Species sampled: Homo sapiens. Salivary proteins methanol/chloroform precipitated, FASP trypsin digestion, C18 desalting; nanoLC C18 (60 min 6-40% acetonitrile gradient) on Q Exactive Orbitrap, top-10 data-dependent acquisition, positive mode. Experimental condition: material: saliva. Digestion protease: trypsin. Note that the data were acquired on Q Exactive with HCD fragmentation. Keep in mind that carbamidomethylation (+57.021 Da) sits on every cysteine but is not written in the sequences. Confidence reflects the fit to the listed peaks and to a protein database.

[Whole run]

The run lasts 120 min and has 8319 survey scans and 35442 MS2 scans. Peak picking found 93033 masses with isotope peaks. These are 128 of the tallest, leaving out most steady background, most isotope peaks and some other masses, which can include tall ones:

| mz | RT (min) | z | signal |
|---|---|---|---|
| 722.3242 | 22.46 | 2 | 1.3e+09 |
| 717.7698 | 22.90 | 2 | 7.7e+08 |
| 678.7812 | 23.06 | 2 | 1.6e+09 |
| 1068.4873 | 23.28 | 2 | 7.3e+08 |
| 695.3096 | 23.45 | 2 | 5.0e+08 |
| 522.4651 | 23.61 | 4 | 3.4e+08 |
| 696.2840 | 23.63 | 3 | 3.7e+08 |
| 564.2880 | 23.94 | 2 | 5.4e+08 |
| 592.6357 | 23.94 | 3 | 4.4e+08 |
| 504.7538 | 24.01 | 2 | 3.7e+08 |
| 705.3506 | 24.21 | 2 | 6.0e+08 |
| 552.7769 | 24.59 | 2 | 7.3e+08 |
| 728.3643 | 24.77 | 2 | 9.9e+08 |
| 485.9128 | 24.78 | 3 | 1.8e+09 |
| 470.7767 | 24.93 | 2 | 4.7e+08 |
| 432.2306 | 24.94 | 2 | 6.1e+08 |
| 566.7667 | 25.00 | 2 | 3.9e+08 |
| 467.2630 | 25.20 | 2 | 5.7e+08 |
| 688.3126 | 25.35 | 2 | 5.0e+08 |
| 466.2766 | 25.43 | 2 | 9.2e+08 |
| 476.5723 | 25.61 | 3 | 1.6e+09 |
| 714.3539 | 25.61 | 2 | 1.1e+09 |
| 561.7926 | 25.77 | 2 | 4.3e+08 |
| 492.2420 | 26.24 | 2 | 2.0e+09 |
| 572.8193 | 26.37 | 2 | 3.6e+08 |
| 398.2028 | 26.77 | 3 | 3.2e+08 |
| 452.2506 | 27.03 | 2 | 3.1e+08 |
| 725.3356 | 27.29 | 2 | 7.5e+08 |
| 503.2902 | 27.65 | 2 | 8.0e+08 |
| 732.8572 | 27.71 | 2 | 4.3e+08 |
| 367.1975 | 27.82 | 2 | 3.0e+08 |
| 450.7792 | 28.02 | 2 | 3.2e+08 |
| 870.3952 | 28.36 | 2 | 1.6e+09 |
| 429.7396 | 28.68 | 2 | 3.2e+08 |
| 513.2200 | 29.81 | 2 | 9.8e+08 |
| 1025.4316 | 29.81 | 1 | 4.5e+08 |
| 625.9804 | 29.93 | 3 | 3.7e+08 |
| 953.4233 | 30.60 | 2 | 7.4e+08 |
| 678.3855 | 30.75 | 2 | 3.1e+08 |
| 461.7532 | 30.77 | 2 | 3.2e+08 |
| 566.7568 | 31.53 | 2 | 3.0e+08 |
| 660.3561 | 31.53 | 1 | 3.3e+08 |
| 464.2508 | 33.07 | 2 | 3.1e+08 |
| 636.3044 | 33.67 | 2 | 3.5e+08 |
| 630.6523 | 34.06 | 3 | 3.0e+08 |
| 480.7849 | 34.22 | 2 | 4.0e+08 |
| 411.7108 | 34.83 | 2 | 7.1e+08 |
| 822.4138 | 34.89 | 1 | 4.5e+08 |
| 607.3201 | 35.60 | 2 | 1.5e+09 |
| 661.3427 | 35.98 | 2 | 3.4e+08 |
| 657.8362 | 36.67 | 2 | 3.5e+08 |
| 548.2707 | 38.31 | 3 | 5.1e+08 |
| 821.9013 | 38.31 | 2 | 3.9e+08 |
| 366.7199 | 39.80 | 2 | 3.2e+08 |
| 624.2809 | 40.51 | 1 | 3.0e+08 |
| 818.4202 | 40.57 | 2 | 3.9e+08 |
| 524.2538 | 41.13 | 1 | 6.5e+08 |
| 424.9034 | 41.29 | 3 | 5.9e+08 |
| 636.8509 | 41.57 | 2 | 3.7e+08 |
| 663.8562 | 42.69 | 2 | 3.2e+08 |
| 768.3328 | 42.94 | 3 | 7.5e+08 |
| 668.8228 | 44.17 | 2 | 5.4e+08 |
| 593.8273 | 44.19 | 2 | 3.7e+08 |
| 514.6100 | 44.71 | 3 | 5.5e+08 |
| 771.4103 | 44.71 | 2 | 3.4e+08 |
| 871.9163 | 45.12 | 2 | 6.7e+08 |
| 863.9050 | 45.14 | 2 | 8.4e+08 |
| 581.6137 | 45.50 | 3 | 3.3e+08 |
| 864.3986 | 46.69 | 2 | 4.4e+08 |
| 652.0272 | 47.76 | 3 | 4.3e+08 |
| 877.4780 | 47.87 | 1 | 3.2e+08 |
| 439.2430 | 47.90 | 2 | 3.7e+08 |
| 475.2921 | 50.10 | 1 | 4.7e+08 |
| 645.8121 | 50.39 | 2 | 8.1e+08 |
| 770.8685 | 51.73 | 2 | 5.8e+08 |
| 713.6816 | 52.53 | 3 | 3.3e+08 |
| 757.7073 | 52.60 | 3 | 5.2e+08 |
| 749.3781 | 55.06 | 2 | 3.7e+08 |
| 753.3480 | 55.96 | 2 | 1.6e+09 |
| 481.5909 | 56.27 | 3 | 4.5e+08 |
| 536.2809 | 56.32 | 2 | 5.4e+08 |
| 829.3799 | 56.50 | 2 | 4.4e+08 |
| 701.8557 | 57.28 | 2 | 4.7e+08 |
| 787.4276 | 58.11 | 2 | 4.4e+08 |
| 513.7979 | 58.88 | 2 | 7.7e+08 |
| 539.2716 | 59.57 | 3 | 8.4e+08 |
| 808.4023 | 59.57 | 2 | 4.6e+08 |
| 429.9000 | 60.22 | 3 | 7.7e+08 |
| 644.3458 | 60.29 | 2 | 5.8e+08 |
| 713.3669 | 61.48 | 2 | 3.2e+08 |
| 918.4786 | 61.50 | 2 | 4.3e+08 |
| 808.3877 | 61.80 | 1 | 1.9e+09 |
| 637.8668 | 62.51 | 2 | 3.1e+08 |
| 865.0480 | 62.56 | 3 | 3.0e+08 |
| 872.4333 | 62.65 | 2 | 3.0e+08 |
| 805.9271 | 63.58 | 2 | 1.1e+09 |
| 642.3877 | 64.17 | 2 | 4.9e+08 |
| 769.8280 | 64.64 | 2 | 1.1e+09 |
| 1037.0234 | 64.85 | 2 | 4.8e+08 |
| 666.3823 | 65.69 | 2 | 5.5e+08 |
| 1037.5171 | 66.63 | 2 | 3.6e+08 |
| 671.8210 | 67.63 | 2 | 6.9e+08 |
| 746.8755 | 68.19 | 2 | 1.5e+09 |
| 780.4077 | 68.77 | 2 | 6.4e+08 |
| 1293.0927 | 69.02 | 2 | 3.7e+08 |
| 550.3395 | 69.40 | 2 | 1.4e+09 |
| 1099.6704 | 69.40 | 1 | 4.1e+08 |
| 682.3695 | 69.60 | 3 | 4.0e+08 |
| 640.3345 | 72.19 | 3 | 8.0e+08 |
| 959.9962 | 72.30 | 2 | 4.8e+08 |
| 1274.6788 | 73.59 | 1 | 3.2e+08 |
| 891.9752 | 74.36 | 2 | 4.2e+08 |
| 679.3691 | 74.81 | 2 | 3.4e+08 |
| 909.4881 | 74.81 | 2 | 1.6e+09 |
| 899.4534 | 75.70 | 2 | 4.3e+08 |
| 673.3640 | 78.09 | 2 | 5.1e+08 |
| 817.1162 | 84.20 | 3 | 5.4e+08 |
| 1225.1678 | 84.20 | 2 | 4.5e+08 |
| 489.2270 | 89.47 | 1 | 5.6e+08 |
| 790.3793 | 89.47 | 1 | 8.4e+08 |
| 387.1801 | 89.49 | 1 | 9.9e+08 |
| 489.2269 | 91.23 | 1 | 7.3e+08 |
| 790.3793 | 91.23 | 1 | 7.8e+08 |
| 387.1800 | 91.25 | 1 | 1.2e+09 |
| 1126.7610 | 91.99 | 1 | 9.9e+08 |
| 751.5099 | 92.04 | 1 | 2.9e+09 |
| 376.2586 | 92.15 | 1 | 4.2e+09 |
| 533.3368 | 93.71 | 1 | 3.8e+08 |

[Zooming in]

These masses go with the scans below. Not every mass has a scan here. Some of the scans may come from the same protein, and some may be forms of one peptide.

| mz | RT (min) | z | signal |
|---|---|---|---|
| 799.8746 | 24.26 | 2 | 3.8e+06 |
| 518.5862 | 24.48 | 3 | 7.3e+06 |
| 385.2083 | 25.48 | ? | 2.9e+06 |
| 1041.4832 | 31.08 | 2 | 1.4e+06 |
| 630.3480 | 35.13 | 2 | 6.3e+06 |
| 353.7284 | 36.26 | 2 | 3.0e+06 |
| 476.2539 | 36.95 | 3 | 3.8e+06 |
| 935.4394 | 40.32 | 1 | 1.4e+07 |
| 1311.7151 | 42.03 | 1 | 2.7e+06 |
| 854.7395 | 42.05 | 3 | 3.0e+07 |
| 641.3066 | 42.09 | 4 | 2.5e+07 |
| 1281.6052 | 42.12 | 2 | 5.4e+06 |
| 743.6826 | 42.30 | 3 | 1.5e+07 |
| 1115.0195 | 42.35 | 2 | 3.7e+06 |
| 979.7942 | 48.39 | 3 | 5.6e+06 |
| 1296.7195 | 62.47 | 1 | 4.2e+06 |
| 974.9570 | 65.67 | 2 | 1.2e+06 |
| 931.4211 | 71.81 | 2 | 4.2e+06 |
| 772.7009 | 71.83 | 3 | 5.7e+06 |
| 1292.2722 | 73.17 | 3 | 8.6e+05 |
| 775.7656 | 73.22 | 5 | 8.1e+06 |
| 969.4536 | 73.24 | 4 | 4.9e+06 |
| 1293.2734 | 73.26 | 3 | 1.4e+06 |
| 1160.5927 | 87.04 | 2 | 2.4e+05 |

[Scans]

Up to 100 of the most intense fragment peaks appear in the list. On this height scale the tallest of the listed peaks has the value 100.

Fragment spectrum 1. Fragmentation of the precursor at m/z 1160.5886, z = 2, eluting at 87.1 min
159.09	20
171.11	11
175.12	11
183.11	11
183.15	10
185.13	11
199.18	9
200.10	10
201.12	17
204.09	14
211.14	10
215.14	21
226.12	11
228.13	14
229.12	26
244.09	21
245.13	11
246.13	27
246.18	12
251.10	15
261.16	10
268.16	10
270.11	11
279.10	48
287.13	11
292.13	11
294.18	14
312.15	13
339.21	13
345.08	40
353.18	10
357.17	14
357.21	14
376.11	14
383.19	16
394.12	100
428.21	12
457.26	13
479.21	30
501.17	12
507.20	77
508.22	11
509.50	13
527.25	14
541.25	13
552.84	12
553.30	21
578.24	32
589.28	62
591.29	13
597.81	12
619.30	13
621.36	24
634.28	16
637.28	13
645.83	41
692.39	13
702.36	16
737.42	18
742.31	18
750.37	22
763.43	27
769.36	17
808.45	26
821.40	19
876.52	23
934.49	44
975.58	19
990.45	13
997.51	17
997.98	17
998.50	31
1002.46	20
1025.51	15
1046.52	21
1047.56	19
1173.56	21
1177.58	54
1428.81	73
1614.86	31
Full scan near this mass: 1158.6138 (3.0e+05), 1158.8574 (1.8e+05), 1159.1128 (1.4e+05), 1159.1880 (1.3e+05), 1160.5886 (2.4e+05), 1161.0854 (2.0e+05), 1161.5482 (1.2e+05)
Best match: (fo)-SYDIAQDAPDGLAVLAAFVEVK - 0.50 / S(fo)YDIAQDAPDGLAVLAAFVEVK - 0.40
The site of the modification is ambiguous.
From: Carbonic anhydrase 6 (CA6, P23280)
Assigned peaks for the first candidate: y2 (246.18); y5 (621.36); y6 (692.39); y7 (763.43); y8 (876.52); y9 (975.58); y14 (1428.81); y16 (1614.86); b2 (279.10); b3 (394.12); b4 (507.20); b5 (578.24); y3-18 (357.21); y4-17 (457.26); b3-18 (376.11); a2 (251.10); a4 (479.21); internal PDG (270.11); internal DGLA (357.17); internal PDGL (383.19); internal DIAQ (428.21); internal PDGLAV (553.30)

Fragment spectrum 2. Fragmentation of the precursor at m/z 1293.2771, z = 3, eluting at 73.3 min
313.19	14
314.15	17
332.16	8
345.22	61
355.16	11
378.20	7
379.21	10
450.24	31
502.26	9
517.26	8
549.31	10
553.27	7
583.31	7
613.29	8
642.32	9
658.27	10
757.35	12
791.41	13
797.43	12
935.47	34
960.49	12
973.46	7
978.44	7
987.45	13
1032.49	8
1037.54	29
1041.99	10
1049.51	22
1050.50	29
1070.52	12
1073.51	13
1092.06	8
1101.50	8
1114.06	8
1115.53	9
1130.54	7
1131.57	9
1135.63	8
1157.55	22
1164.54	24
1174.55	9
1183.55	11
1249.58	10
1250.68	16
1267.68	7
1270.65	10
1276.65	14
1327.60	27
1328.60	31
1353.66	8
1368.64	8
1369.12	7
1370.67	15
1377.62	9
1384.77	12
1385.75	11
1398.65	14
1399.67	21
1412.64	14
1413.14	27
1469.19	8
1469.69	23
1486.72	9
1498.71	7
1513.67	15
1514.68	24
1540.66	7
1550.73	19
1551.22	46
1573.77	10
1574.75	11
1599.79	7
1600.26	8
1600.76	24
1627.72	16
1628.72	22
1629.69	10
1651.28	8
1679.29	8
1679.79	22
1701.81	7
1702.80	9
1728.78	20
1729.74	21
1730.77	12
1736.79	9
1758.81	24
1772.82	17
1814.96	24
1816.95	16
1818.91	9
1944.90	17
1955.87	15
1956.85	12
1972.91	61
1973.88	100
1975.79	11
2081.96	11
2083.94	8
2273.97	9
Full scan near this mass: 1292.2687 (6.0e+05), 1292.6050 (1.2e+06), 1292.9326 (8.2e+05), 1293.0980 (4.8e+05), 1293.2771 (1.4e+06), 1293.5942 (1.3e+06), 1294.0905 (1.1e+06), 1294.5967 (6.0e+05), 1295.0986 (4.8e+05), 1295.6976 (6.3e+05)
Best match: MTVADGTVYIAQQMHFHWGGASSEISGSEHTVDGIR selected as M+3 - 0.90
From: Carbonic anhydrase 6 (CA6, P23280)
Assigned peaks: y3 (345.22); y7 (797.43); y10 (1070.52); y11 (1157.55); y12 (1270.65); y13 (1399.67); y14 (1486.72); y15 (1573.77); y17 (1701.81); y18 (1758.81); y19 (1944.90); y20 (2081.96); y22^2+ (1183.55); y26^2+ (1412.64); y27^2+ (1469.19); y28^2+ (1550.73); y29^2+ (1600.26); y31^2+ (1679.29); y32^2+ (1736.79); b3 (332.16); y14-17 (1469.69); y20-18^2+ (1032.49); y22-18^2+ (1174.55); y25-17^2+ (1368.64); b3-18 (314.15); b7-18 (658.27); b8-18 (757.35); internal IAQ (313.19); y26^2+ 13C (1413.14); y29^2+ 13C (1600.76); y31^2+ 13C (1679.79); y17 13C (1702.80)

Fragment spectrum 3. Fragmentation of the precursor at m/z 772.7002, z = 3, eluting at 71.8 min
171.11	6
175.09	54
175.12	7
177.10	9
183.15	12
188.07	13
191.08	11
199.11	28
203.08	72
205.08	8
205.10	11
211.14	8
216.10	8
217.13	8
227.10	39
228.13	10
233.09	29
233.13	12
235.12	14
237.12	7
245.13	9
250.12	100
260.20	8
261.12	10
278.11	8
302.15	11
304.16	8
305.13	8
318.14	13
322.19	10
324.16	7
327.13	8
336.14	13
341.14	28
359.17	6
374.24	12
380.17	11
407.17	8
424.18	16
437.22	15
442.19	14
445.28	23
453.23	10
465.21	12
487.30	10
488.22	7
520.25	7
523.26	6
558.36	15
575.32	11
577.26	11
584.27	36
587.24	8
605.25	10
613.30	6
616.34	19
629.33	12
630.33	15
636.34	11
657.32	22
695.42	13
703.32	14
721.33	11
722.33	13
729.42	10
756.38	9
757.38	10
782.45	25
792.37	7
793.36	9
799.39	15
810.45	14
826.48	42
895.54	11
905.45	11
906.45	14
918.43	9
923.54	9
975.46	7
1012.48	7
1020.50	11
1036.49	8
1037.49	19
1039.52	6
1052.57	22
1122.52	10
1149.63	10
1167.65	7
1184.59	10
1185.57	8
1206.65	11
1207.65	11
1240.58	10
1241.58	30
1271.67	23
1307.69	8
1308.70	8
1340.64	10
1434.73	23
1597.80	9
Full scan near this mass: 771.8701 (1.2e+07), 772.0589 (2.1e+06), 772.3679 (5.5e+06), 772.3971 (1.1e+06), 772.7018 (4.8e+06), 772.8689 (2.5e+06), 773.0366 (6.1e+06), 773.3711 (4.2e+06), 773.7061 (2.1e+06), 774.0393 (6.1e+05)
Best match: NYPENTYYSNFIS(fo)HLANIK - 0.50 / NYPENTYYS(fo)NFISHLANIK - 0.40
The site of the modification is ambiguous.
From: Carbonic anhydrase 6 (CA6, P23280)
Assigned peaks for the first candidate: y2 (260.20); y3 (374.24); y4 (445.28); y5 (558.36); y6 (695.42); y7 (810.45); y8 (923.54); y11 (1271.67); y11^2+ (636.34); y12 (1434.73); y13 (1597.80); b2 (278.11); a2 (250.12)

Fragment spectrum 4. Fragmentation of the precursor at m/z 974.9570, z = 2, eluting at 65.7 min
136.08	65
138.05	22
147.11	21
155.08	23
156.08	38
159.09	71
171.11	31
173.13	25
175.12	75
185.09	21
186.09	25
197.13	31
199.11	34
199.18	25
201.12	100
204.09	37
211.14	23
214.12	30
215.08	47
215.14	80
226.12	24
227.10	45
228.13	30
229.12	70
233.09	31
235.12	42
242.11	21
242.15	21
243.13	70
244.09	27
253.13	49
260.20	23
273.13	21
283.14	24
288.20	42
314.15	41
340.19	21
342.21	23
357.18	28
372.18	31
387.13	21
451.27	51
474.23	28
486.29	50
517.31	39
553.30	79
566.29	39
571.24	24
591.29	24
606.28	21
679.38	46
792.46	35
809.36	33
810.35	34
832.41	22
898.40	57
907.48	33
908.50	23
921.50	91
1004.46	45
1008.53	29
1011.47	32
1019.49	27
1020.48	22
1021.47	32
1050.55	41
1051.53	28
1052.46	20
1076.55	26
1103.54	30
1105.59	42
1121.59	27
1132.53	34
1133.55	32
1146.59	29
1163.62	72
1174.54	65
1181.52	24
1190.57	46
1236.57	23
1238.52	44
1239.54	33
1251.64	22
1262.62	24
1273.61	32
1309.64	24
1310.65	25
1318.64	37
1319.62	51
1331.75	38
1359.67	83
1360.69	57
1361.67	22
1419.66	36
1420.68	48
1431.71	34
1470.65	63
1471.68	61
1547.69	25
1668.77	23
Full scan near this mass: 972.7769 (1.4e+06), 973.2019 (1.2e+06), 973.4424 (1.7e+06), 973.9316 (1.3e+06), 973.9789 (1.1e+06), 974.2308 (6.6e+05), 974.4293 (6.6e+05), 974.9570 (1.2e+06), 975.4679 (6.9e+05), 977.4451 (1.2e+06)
Best match: MTVADGTVYIAQQMHFH - 0.85
From: Carbonic anhydrase 6 (CA6, P23280)
Assigned peaks: y1 (156.08); y4 (571.24); y7 (898.40); y8 (1011.47); y9 (1174.54); y10 (1273.61); y12 (1431.71); b2 (233.09); b10 (1051.53); y6-17 (810.35); b2-18 (215.08); b3-18 (314.15); b13-17 (1361.67); immonium Y (136.08)

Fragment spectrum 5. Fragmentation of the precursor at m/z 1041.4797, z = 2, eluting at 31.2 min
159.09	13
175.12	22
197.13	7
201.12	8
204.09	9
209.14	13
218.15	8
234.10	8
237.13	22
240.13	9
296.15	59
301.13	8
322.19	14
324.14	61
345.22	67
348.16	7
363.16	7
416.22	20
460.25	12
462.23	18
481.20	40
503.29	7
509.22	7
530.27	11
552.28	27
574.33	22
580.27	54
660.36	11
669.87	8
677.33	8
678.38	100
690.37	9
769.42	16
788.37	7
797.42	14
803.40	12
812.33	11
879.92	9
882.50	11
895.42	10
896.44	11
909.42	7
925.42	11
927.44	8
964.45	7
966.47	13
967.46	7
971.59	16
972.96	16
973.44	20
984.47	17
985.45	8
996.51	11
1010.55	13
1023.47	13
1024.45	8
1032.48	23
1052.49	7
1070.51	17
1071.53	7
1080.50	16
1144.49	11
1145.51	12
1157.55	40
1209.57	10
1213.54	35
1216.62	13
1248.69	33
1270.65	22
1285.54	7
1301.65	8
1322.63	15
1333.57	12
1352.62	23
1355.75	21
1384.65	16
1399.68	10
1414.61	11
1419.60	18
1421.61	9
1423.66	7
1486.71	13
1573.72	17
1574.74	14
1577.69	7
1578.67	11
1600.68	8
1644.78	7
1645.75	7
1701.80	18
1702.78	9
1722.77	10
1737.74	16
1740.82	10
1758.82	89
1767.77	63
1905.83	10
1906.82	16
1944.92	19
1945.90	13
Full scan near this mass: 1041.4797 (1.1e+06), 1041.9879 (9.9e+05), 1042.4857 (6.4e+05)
Best match: HWGGASSEISGSEHTVDGIR - 0.99
From: Carbonic anhydrase 6 (CA6, P23280)
Assigned peaks: y1 (175.12); y3 (345.22); y4 (460.25); y6 (660.36); y7 (797.42); y10 (1070.51); y11 (1157.55); y12 (1270.65); y13 (1399.68); y14 (1486.71); y16 (1644.78); y17 (1701.80); y18 (1758.82); y18^2+ (879.92); y19 (1944.92); y19^2+ (972.96); b2 (324.14); b5 (509.22); b8 (812.33); b9 (925.42); b13 (1285.54); b17 (1737.74); y18-18 (1740.82); y19-17^2+ (964.45); b3-18 (363.16); a2 (296.15); prec-18^2+ (1032.48); internal WGG (301.13); immonium W (159.09)

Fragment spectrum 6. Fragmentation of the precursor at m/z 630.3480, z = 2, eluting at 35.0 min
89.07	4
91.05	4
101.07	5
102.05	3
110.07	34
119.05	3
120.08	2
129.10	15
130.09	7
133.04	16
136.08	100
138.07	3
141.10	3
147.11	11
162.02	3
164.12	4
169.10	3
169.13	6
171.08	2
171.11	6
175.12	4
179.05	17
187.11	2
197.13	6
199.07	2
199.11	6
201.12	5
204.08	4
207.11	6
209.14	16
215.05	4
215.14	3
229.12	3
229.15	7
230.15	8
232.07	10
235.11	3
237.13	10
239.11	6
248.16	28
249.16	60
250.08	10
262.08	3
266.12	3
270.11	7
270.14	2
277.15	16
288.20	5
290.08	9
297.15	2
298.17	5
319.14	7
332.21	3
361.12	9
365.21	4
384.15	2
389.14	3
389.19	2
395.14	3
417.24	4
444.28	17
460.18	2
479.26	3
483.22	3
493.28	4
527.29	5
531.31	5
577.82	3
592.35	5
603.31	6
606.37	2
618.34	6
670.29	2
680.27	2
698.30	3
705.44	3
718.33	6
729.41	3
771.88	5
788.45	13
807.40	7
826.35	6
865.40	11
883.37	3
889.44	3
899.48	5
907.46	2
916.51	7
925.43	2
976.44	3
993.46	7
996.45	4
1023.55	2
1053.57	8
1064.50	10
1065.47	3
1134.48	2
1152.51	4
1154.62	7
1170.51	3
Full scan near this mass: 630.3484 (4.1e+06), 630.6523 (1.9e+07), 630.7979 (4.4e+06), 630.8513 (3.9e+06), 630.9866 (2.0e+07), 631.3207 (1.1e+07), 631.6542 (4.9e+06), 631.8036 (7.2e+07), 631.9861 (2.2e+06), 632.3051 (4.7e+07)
Best match: no peptide assigned

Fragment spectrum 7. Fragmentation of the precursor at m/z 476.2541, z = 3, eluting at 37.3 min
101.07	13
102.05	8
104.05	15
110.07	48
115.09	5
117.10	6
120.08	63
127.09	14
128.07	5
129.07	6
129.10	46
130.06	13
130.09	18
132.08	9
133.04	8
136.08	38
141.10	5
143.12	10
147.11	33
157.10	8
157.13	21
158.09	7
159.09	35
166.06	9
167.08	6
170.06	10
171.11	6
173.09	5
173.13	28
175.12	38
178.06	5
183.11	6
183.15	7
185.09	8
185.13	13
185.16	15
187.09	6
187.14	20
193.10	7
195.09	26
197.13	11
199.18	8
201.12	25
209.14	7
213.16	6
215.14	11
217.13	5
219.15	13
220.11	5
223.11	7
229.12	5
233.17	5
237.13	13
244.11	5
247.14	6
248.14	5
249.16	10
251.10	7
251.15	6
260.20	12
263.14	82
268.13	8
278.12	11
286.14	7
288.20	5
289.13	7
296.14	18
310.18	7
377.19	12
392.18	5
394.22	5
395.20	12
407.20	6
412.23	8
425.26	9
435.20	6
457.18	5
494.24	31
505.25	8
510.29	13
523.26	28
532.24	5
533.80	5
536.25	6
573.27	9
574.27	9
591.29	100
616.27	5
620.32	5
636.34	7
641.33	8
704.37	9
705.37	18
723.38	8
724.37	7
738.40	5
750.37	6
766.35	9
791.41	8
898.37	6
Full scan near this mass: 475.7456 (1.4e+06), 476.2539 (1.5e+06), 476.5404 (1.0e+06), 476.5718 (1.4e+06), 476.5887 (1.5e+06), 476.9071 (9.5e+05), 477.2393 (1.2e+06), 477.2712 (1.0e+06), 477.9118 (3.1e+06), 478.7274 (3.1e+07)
Best match: GHTVQISLPSTMR - 0.99
From: Carbonic anhydrase 6 (CA6, P23280)
Assigned peaks: y1 (175.12); y3 (407.20); y4 (494.24); y5 (591.29); y6 (704.37); y7 (791.41); b2 (195.09); b4 (395.20); b5 (523.26); b6 (636.34); b7 (723.38); y1-17 (158.09); y2-17 (289.13); y5-18 (573.27); y5-17 (574.27); b3-18 (278.12); b4-18 (377.19); b5-18 (505.25); b7-18 (705.37); internal PST-18 (268.13); internal PST (286.14); immonium Q (101.07); immonium M (104.05); immonium H (110.07)

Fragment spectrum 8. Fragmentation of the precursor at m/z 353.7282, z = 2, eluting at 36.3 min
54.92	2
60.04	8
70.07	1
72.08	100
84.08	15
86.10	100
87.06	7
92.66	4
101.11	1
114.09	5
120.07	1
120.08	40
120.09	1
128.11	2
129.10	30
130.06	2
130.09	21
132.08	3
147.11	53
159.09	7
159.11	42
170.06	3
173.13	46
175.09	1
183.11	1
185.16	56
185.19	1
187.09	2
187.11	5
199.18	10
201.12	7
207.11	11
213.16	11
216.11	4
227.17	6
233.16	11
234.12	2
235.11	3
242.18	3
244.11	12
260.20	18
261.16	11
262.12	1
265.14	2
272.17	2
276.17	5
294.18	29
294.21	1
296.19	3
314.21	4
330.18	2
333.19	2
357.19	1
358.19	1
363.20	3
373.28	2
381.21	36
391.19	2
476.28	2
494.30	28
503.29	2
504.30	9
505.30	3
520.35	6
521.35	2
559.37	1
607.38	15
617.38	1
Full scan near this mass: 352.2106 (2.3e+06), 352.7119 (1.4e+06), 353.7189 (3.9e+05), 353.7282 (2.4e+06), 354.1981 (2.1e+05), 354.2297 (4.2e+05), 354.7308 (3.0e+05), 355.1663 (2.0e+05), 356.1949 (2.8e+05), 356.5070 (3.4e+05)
Best match: unidentified

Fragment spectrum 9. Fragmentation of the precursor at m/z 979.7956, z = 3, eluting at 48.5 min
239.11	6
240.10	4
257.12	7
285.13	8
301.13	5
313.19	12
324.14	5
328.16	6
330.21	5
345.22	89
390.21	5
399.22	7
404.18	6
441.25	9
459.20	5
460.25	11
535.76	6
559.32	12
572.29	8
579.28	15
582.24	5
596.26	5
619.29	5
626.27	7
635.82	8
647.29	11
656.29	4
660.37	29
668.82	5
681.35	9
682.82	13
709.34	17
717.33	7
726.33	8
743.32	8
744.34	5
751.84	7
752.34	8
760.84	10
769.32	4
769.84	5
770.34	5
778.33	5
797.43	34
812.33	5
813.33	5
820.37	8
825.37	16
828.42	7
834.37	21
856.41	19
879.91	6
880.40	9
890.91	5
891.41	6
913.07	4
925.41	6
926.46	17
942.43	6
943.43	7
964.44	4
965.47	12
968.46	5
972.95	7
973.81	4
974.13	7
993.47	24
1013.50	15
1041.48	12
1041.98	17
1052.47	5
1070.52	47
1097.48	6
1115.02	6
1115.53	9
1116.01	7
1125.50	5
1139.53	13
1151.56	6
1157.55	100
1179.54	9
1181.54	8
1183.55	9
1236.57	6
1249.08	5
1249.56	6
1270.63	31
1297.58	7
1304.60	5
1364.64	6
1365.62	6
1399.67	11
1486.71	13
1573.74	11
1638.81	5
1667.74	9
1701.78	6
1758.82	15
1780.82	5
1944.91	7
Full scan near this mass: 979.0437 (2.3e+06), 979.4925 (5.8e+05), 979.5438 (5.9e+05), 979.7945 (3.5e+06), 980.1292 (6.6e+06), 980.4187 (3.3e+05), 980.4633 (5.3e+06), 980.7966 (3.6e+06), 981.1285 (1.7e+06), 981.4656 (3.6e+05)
Against scan 5, this peptide measures about 855.42 Da heavier. Shared peaks include that scan's y12, y13, y14, y17, y18, y18^2+, y19 and y19^2+. Shifted by that mass: scan 5's b2 to 1179.54 (b9 here), b5 to 1364.64 (b12 here), b8 to 1667.74 (b15 here), b9 to 1780.82 (b16 here).
Best match: IAQQMHFHWGGASSEISGSEHTVDGIR - 0.99
From: Carbonic anhydrase 6 (CA6, P23280)
Assigned peaks: y3 (345.22); y4 (460.25); y5 (559.32); y6 (660.37); y7 (797.43); y7^2+ (399.22); y8 (926.46); y9 (1013.50); y10 (1070.52); y10^2+ (535.76); y11 (1157.55); y11^2+ (579.28); y12 (1270.63); y12^2+ (635.82); y13 (1399.67); y14 (1486.71); y15 (1573.74); y17 (1701.78); y18 (1758.82); y18^2+ (879.91); y19 (1944.91); y19^2+ (972.95); y20^2+ (1041.48); y21^2+ (1115.02); y22^2+ (1183.55); b3 (313.19); b4 (441.25); b5 (572.29); b6 (709.34); b7 (856.41); b8 (993.47); b9 (1179.54); b10 (1236.57); b11^2+ (647.29); b12 (1364.64); b12^2+ (682.82); b13^2+ (726.33); b14^2+ (769.84); b15 (1667.74); b15^2+ (834.37); b16 (1780.82); b16^2+ (890.91); y7-18^2+ (390.21); y19-17^2+ (964.44); y24-17^2+ (1304.60); b13-18^2+ (717.33); b14-18^2+ (760.84); b15-18^2+ (825.37); a7 (828.42); a8 (965.47); a9 (1151.56); internal HT (239.11); internal HF (285.13); internal WGG (301.13); internal HW (324.14); internal AQQ (328.16); internal AQQM (459.20); b14^2+ 13C (770.34); b16^2+ 13C (891.41); y20^2+ 13C (1041.98); y21^2+ 13C (1115.53)

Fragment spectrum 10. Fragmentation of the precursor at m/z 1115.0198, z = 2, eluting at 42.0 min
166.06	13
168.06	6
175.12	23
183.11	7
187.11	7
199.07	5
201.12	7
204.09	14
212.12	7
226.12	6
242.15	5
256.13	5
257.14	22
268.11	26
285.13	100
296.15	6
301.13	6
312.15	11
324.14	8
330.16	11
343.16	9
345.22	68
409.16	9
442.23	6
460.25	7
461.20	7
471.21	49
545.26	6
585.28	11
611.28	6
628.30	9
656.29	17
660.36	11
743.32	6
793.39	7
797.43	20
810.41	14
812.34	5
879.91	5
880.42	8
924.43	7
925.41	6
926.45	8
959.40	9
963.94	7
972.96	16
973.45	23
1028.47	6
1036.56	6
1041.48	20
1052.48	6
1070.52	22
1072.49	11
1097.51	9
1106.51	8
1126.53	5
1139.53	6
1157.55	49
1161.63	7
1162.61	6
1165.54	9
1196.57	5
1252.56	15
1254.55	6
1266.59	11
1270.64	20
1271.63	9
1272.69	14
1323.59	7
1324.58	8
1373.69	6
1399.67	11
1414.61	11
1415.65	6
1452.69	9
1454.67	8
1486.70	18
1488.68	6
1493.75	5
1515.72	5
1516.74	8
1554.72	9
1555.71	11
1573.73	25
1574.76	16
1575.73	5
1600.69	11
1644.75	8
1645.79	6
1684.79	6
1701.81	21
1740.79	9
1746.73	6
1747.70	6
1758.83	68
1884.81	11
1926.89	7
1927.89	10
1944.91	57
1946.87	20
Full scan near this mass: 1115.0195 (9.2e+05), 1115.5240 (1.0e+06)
Relative to scan 5, this peptide measures about 147.08 Da heavier. Recurring here: scan 5's y12, y13, y14, y17, y18, y18^2+, y19 and y19^2+. Moved by the same mass: that scan's b2 to 471.21 (b3 here), b5 to 656.29 (b6 here), b8 to 959.40 (b9 here), b9 to 1072.49 (b10 here), b17 to 1884.81 (b18 here).
Best match: FHWGGASSEISGSEHTVDGIR - 0.99
From: Carbonic anhydrase 6 (CA6, P23280)
Assigned peaks: y1 (175.12); y3 (345.22); y4 (460.25); y6 (660.36); y7 (797.43); y10 (1070.52); y11 (1157.55); y12 (1270.64); y13 (1399.67); y14 (1486.70); y15 (1573.73); y17 (1701.81); y18 (1758.83); y18^2+ (879.91); y19 (1944.91); y19^2+ (972.96); y20^2+ (1041.48); b2 (285.13); b3 (471.21); b6 (656.29); b7 (743.32); b9 (959.40); b10 (1072.49); b18 (1884.81); y11-18 (1139.53); y15-18 (1555.71); y17-17 (1684.79); y18-18 (1740.79); y19-18 (1926.89); y19-17 (1927.89); y19-18^2+ (963.94); b8-18 (812.34); b14-18 (1414.61); a2 (257.14); a6 (628.30); prec-17^2+ (1106.51); internal IS-18 (183.11); internal IS (201.12); internal HW-28 (296.15); internal WGG (301.13); internal SEI-18 (312.15); internal HW (324.14); internal SEI (330.16); y19^2+ 13C (973.45)

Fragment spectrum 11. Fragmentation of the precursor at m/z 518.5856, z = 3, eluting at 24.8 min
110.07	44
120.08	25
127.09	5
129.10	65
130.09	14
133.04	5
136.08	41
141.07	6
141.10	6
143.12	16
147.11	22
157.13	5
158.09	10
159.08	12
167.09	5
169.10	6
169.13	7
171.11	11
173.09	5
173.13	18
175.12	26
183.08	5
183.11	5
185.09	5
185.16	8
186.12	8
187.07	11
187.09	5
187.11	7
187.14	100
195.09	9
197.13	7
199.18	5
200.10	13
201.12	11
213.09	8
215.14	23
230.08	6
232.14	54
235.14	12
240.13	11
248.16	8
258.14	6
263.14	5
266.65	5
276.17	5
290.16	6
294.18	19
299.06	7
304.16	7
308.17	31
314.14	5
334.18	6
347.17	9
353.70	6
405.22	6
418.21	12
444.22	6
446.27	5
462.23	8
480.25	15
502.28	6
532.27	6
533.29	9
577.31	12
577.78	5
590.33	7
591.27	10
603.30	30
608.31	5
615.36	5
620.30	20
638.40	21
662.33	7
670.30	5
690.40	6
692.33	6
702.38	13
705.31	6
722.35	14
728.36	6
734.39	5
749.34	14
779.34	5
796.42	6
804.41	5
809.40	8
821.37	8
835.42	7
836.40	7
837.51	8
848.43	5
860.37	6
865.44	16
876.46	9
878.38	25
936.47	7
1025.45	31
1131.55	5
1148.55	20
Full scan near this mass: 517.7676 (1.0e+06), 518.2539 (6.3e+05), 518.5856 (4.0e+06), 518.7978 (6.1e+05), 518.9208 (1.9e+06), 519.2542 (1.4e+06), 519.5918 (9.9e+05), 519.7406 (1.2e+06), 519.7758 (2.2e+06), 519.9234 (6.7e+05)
Best match: TLGEKFEETTADGR - 0.99
From: Fatty acid-binding protein 5 (FABP5, Q01469)
Assigned peaks: y1 (175.12); y2 (232.14); y3 (347.17); y4 (418.21); y6 (620.30); y7 (749.34); y8 (878.38); y9 (1025.45); y12^2+ (670.30); b2 (215.14); y1-17 (158.09); y8-18 (860.37); b2-18 (197.13); a2 (187.14); internal EKF (405.22); internal GEKF (462.23); immonium F (120.08)

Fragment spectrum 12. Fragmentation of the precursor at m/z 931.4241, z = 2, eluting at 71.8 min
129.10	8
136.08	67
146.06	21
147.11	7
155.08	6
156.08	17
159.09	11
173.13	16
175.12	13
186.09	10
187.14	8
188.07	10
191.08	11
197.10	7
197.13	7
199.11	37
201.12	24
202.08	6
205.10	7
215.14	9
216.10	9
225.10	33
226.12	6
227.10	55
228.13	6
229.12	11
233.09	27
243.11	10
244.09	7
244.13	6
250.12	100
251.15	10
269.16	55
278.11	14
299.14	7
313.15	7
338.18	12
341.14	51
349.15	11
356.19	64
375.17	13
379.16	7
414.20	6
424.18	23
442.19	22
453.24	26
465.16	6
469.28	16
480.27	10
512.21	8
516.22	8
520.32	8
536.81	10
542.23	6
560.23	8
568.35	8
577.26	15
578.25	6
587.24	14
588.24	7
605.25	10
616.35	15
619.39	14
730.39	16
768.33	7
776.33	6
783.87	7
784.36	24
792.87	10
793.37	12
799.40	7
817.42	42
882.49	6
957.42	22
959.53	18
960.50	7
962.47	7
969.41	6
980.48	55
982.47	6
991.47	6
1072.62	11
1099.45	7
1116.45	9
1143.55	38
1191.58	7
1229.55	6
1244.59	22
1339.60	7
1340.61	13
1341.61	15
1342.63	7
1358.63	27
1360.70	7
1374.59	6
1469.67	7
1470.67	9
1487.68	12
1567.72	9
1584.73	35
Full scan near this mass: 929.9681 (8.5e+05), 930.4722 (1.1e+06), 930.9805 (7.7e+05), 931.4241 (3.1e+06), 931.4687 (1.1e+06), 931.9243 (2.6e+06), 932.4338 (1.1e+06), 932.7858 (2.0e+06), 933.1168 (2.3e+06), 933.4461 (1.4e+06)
Best match: NYPENTYYSNFISHL - 0.99
From: Carbonic anhydrase 6 (CA6, P23280)
Assigned peaks: y2 (269.16); y3 (356.19); y4 (469.28); y5 (616.35); y6 (730.39); y7 (817.42); y8 (980.48); y9 (1143.55); y10 (1244.59); y11 (1358.63); y12 (1487.68); y13 (1584.73); y13^2+ (792.87); b2 (278.11); b3 (375.17); y2-18 (251.15); y3-18 (338.18); y8-18 (962.47); y11-17 (1341.61); y12-18 (1469.67); y13-17 (1567.72); y13-18^2+ (783.87); y13-17^2+ (784.36); a2 (250.12); internal IS-28 (173.13); internal SH-28 (197.10); internal PE-28 (199.11); internal IS (201.12); internal SN (202.08); internal NT (216.10); internal SH (225.10); internal PE (227.10); internal EN (244.09); internal PEN (341.14); internal SNF (349.15); internal NTY (379.16); internal PENT (442.19); internal YSNF (512.21); internal NTYY (542.23); internal PENTY (605.25); immonium Y (136.08); y13^2+ 13C (793.37); y12-18 13C (1470.67)

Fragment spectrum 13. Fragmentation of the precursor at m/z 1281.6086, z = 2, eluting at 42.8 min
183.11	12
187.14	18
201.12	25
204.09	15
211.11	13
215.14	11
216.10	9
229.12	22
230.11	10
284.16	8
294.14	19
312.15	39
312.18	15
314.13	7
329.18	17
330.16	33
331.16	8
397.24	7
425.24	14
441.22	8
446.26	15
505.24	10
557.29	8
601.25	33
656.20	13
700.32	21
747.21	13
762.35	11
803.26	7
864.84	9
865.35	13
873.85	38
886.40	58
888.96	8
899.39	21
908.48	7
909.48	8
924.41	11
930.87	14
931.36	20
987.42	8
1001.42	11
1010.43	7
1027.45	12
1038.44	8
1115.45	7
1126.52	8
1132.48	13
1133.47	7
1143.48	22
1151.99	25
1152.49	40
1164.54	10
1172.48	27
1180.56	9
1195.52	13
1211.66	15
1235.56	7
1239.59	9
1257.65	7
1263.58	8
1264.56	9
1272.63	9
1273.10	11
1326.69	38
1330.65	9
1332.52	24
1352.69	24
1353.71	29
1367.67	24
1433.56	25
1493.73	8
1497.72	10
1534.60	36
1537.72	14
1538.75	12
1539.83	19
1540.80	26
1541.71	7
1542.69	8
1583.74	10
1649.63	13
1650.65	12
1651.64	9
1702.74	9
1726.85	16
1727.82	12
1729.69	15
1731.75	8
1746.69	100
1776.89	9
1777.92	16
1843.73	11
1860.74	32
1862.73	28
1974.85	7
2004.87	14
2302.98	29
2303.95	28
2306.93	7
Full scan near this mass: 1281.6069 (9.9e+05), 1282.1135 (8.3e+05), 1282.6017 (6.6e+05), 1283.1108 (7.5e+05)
Best match: KTQTVCNFTDGALVQHQEWDGK - 0.90
From: Fatty acid-binding protein 5 (FABP5, Q01469)
Assigned peaks: y4 (505.24); y6 (762.35); y7 (899.39); y8 (1027.45); y9 (1126.52); y10 (1239.59); y12 (1367.67); y14 (1583.74); y17 (2004.87); b10 (1195.52); y8-17 (1010.43); prec-17^2+ (1273.10)

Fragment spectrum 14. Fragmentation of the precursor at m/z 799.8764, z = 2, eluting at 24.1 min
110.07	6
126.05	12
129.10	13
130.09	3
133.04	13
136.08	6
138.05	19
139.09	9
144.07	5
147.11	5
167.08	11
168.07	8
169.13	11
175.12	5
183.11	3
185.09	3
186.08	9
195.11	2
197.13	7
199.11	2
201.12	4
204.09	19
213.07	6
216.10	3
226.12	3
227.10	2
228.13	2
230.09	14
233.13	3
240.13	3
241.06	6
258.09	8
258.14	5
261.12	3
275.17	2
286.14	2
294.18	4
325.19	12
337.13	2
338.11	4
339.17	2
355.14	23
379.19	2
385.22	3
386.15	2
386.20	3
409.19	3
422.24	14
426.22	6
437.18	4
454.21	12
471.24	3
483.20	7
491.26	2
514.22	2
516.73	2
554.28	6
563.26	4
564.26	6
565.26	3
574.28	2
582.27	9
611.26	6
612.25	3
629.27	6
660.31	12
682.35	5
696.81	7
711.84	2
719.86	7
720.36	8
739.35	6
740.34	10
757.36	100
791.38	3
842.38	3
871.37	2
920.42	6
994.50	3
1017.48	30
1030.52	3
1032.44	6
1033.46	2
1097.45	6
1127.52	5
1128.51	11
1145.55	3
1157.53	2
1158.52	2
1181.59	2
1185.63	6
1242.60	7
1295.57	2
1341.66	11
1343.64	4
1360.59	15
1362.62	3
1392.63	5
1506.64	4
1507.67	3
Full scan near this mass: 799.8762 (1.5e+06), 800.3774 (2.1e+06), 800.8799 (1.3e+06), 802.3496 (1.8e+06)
Best match: CPPVQPYPPCQQK - 0.99
From: Small proline-rich protein 2G (SPRR2G, Q9BYE4)
Assigned peaks: y1 (147.11); y2 (275.17); y4 (563.26); y5 (660.31); y6 (757.36); y6^2+ (379.19); y7 (920.42); y8 (1017.48); y9 (1145.55); y11 (1341.66); y12^2+ (719.86); b2 (258.09); b3 (355.14); b4 (454.21); b5 (582.27); b7 (842.38); y1-18 (129.10); y1-17 (130.09); y2-17 (258.14); y3-18 (385.22); y3-17 (386.20); y6-17 (740.34); y9-17 (1128.51); b3-18 (337.13); b5-18 (564.26); a1 (133.04); a2 (230.09); a4 (426.22); a5 (554.28); internal PV-28 (169.13); internal PP (195.11); internal PV (197.13); internal QP (226.12); internal VQ (228.13); internal PY-28 (233.13); internal PY (261.12); internal PPV (294.18); internal PVQ (325.19); internal PPVQ (422.24); internal PPCQ (483.20); internal PPCQQ (611.26); internal PPVQPY (682.35); immonium Y (136.08); y12^2+ 13C (720.36)

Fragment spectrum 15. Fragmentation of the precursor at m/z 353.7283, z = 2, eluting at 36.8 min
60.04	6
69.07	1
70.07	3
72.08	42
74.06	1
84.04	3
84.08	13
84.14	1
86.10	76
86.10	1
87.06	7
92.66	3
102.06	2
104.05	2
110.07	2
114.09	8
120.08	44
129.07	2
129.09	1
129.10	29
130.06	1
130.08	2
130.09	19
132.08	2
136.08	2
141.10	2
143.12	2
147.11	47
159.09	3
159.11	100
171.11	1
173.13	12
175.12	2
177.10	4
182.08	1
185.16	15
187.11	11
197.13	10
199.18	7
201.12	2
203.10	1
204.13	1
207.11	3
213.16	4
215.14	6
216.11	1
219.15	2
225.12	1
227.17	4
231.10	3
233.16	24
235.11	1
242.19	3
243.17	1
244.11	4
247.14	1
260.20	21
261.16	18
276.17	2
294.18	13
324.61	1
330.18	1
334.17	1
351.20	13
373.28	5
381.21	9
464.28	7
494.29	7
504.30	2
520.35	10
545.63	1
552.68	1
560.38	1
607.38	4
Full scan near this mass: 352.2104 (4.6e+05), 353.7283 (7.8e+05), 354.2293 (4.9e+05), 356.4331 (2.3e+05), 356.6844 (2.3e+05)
Best match: unassigned

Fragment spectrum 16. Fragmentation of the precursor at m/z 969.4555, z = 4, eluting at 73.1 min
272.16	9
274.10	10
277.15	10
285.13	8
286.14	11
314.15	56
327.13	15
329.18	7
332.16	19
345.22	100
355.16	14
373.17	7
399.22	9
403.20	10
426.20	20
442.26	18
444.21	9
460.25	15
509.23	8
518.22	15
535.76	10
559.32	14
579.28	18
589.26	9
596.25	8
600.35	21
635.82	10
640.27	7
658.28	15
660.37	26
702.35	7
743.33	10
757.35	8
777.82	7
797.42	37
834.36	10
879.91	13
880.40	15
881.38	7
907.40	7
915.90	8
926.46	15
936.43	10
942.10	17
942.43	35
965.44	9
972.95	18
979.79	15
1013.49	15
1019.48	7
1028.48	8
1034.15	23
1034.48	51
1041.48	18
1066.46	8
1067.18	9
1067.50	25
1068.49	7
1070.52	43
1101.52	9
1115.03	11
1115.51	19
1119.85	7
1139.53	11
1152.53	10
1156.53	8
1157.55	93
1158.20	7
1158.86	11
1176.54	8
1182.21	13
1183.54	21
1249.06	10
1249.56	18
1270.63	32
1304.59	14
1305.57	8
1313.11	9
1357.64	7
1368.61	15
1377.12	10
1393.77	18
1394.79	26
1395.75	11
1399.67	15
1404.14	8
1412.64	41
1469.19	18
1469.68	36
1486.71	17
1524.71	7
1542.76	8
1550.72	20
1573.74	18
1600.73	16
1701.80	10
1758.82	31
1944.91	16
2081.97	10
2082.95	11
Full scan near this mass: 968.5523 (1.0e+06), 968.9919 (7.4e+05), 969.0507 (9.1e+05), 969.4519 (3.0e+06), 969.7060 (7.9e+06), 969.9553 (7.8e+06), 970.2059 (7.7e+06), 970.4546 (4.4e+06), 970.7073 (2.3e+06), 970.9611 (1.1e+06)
Against scan 9, the neutral mass is about 937.43 Da heavier. The peaks in common include scan 9's y17, y18, y18^2+, y19, y19^2+, y20^2+, y21^2+ and y22^2+.
Best match: MTVADGTVYIAQQMHFHWGGASSEISGSEHTVDGIR - 0.99
From: Carbonic anhydrase 6 (CA6, P23280)
Assigned peaks: y3 (345.22); y4 (460.25); y5 (559.32); y6 (660.37); y7 (797.42); y8 (926.46); y9 (1013.49); y10 (1070.52); y10^2+ (535.76); y11 (1157.55); y11^2+ (579.28); y12 (1270.63); y12^2+ (635.82); y13 (1399.67); y14 (1486.71); y15 (1573.74); y17 (1701.80); y18 (1758.82); y18^2+ (879.91); y19 (1944.91); y19^2+ (972.95); y20 (2081.97); y20^2+ (1041.48); y21^2+ (1115.03); y22^2+ (1183.54); y23^2+ (1249.06); y24^2+ (1313.11); y25^2+ (1377.12); y26^2+ (1412.64); y26^3+ (942.10); y27^2+ (1469.19); y27^3+ (979.79); y28^2+ (1550.72); y28^3+ (1034.15); y29^3+ (1067.18); y31^3+ (1119.85); y32^3+ (1158.20); b3 (332.16); b4 (403.20); b5 (518.22); y11-18 (1139.53); y14-17 (1469.68); y24-17^2+ (1304.59); y25-17^2+ (1368.61); y26-17^2+ (1404.14); b3-18 (314.15); b7-18 (658.28); b8-18 (757.35); internal TVA (272.16); internal DGT (274.10); internal YI (277.15); internal HF (285.13); internal DGTV (373.17); y28^3+ 13C (1034.48); y23^2+ 13C (1249.56)

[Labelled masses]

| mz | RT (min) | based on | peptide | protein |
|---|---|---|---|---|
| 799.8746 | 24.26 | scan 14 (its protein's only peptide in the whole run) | CPPVQPYPPCQQK | SPRR2G (rests on one peptide) |
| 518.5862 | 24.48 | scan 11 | TLGEKFEETTADGR | FABP5 |
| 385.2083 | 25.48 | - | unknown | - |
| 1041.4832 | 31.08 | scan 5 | HWGGASSEISGSEHTVDGIR | CA6 |
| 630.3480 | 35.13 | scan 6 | unknown | - |
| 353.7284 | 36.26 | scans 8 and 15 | unknown | - |
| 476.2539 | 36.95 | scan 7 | GHTVQISLPSTMR | CA6 |
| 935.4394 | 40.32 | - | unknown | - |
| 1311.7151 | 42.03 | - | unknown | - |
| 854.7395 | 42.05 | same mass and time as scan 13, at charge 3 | KTQTVCNFTDGALVQHQEWDGK | FABP5 |
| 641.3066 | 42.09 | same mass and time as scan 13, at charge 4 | KTQTVCNFTDGALVQHQEWDGK | FABP5 |
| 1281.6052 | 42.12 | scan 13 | KTQTVCNFTDGALVQHQEWDGK | FABP5 |
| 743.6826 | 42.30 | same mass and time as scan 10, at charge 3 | FHWGGASSEISGSEHTVDGIR | CA6 |
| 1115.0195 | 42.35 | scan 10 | FHWGGASSEISGSEHTVDGIR | CA6 |
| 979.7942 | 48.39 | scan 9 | IAQQMHFHWGGASSEISGSEHTVDGIR | CA6 |
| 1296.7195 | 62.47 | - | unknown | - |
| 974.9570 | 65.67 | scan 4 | MTVADGTVYIAQQMHFH | CA6 |
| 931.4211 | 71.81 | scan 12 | NYPENTYYSNFISHL | CA6 |
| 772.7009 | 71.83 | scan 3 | NYPENTYYSNFIS(fo)HLANIK (site uncertain) | CA6 |
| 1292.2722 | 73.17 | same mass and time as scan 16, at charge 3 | MTVADGTVYIAQQMHFHWGGASSEISGSEHTVDGIR | CA6 |
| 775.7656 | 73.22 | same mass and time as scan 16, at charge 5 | MTVADGTVYIAQQMHFHWGGASSEISGSEHTVDGIR | CA6 |
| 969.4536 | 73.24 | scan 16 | MTVADGTVYIAQQMHFHWGGASSEISGSEHTVDGIR | CA6 |
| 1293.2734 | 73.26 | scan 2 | MTVADGTVYIAQQMHFHWGGASSEISGSEHTVDGIR selected as M+3 | CA6 |
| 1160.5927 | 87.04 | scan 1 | (fo)-SYDIAQDAPDGLAVLAAFVEVK (site uncertain) | CA6 |

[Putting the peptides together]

- Scans 1, 2, 3, 4, 5, 7, 9, 10, 12 and 16: 9 peptides of Carbonic anhydrase 6 (CA6, P23280). These scans cover residues 84-132 and 148-188 of its 308 residues.
- Scans 11 and 13: 2 peptides of Fatty acid-binding protein 5 (FABP5, Q01469). These scans cover residues 68-103 of its 135 residues.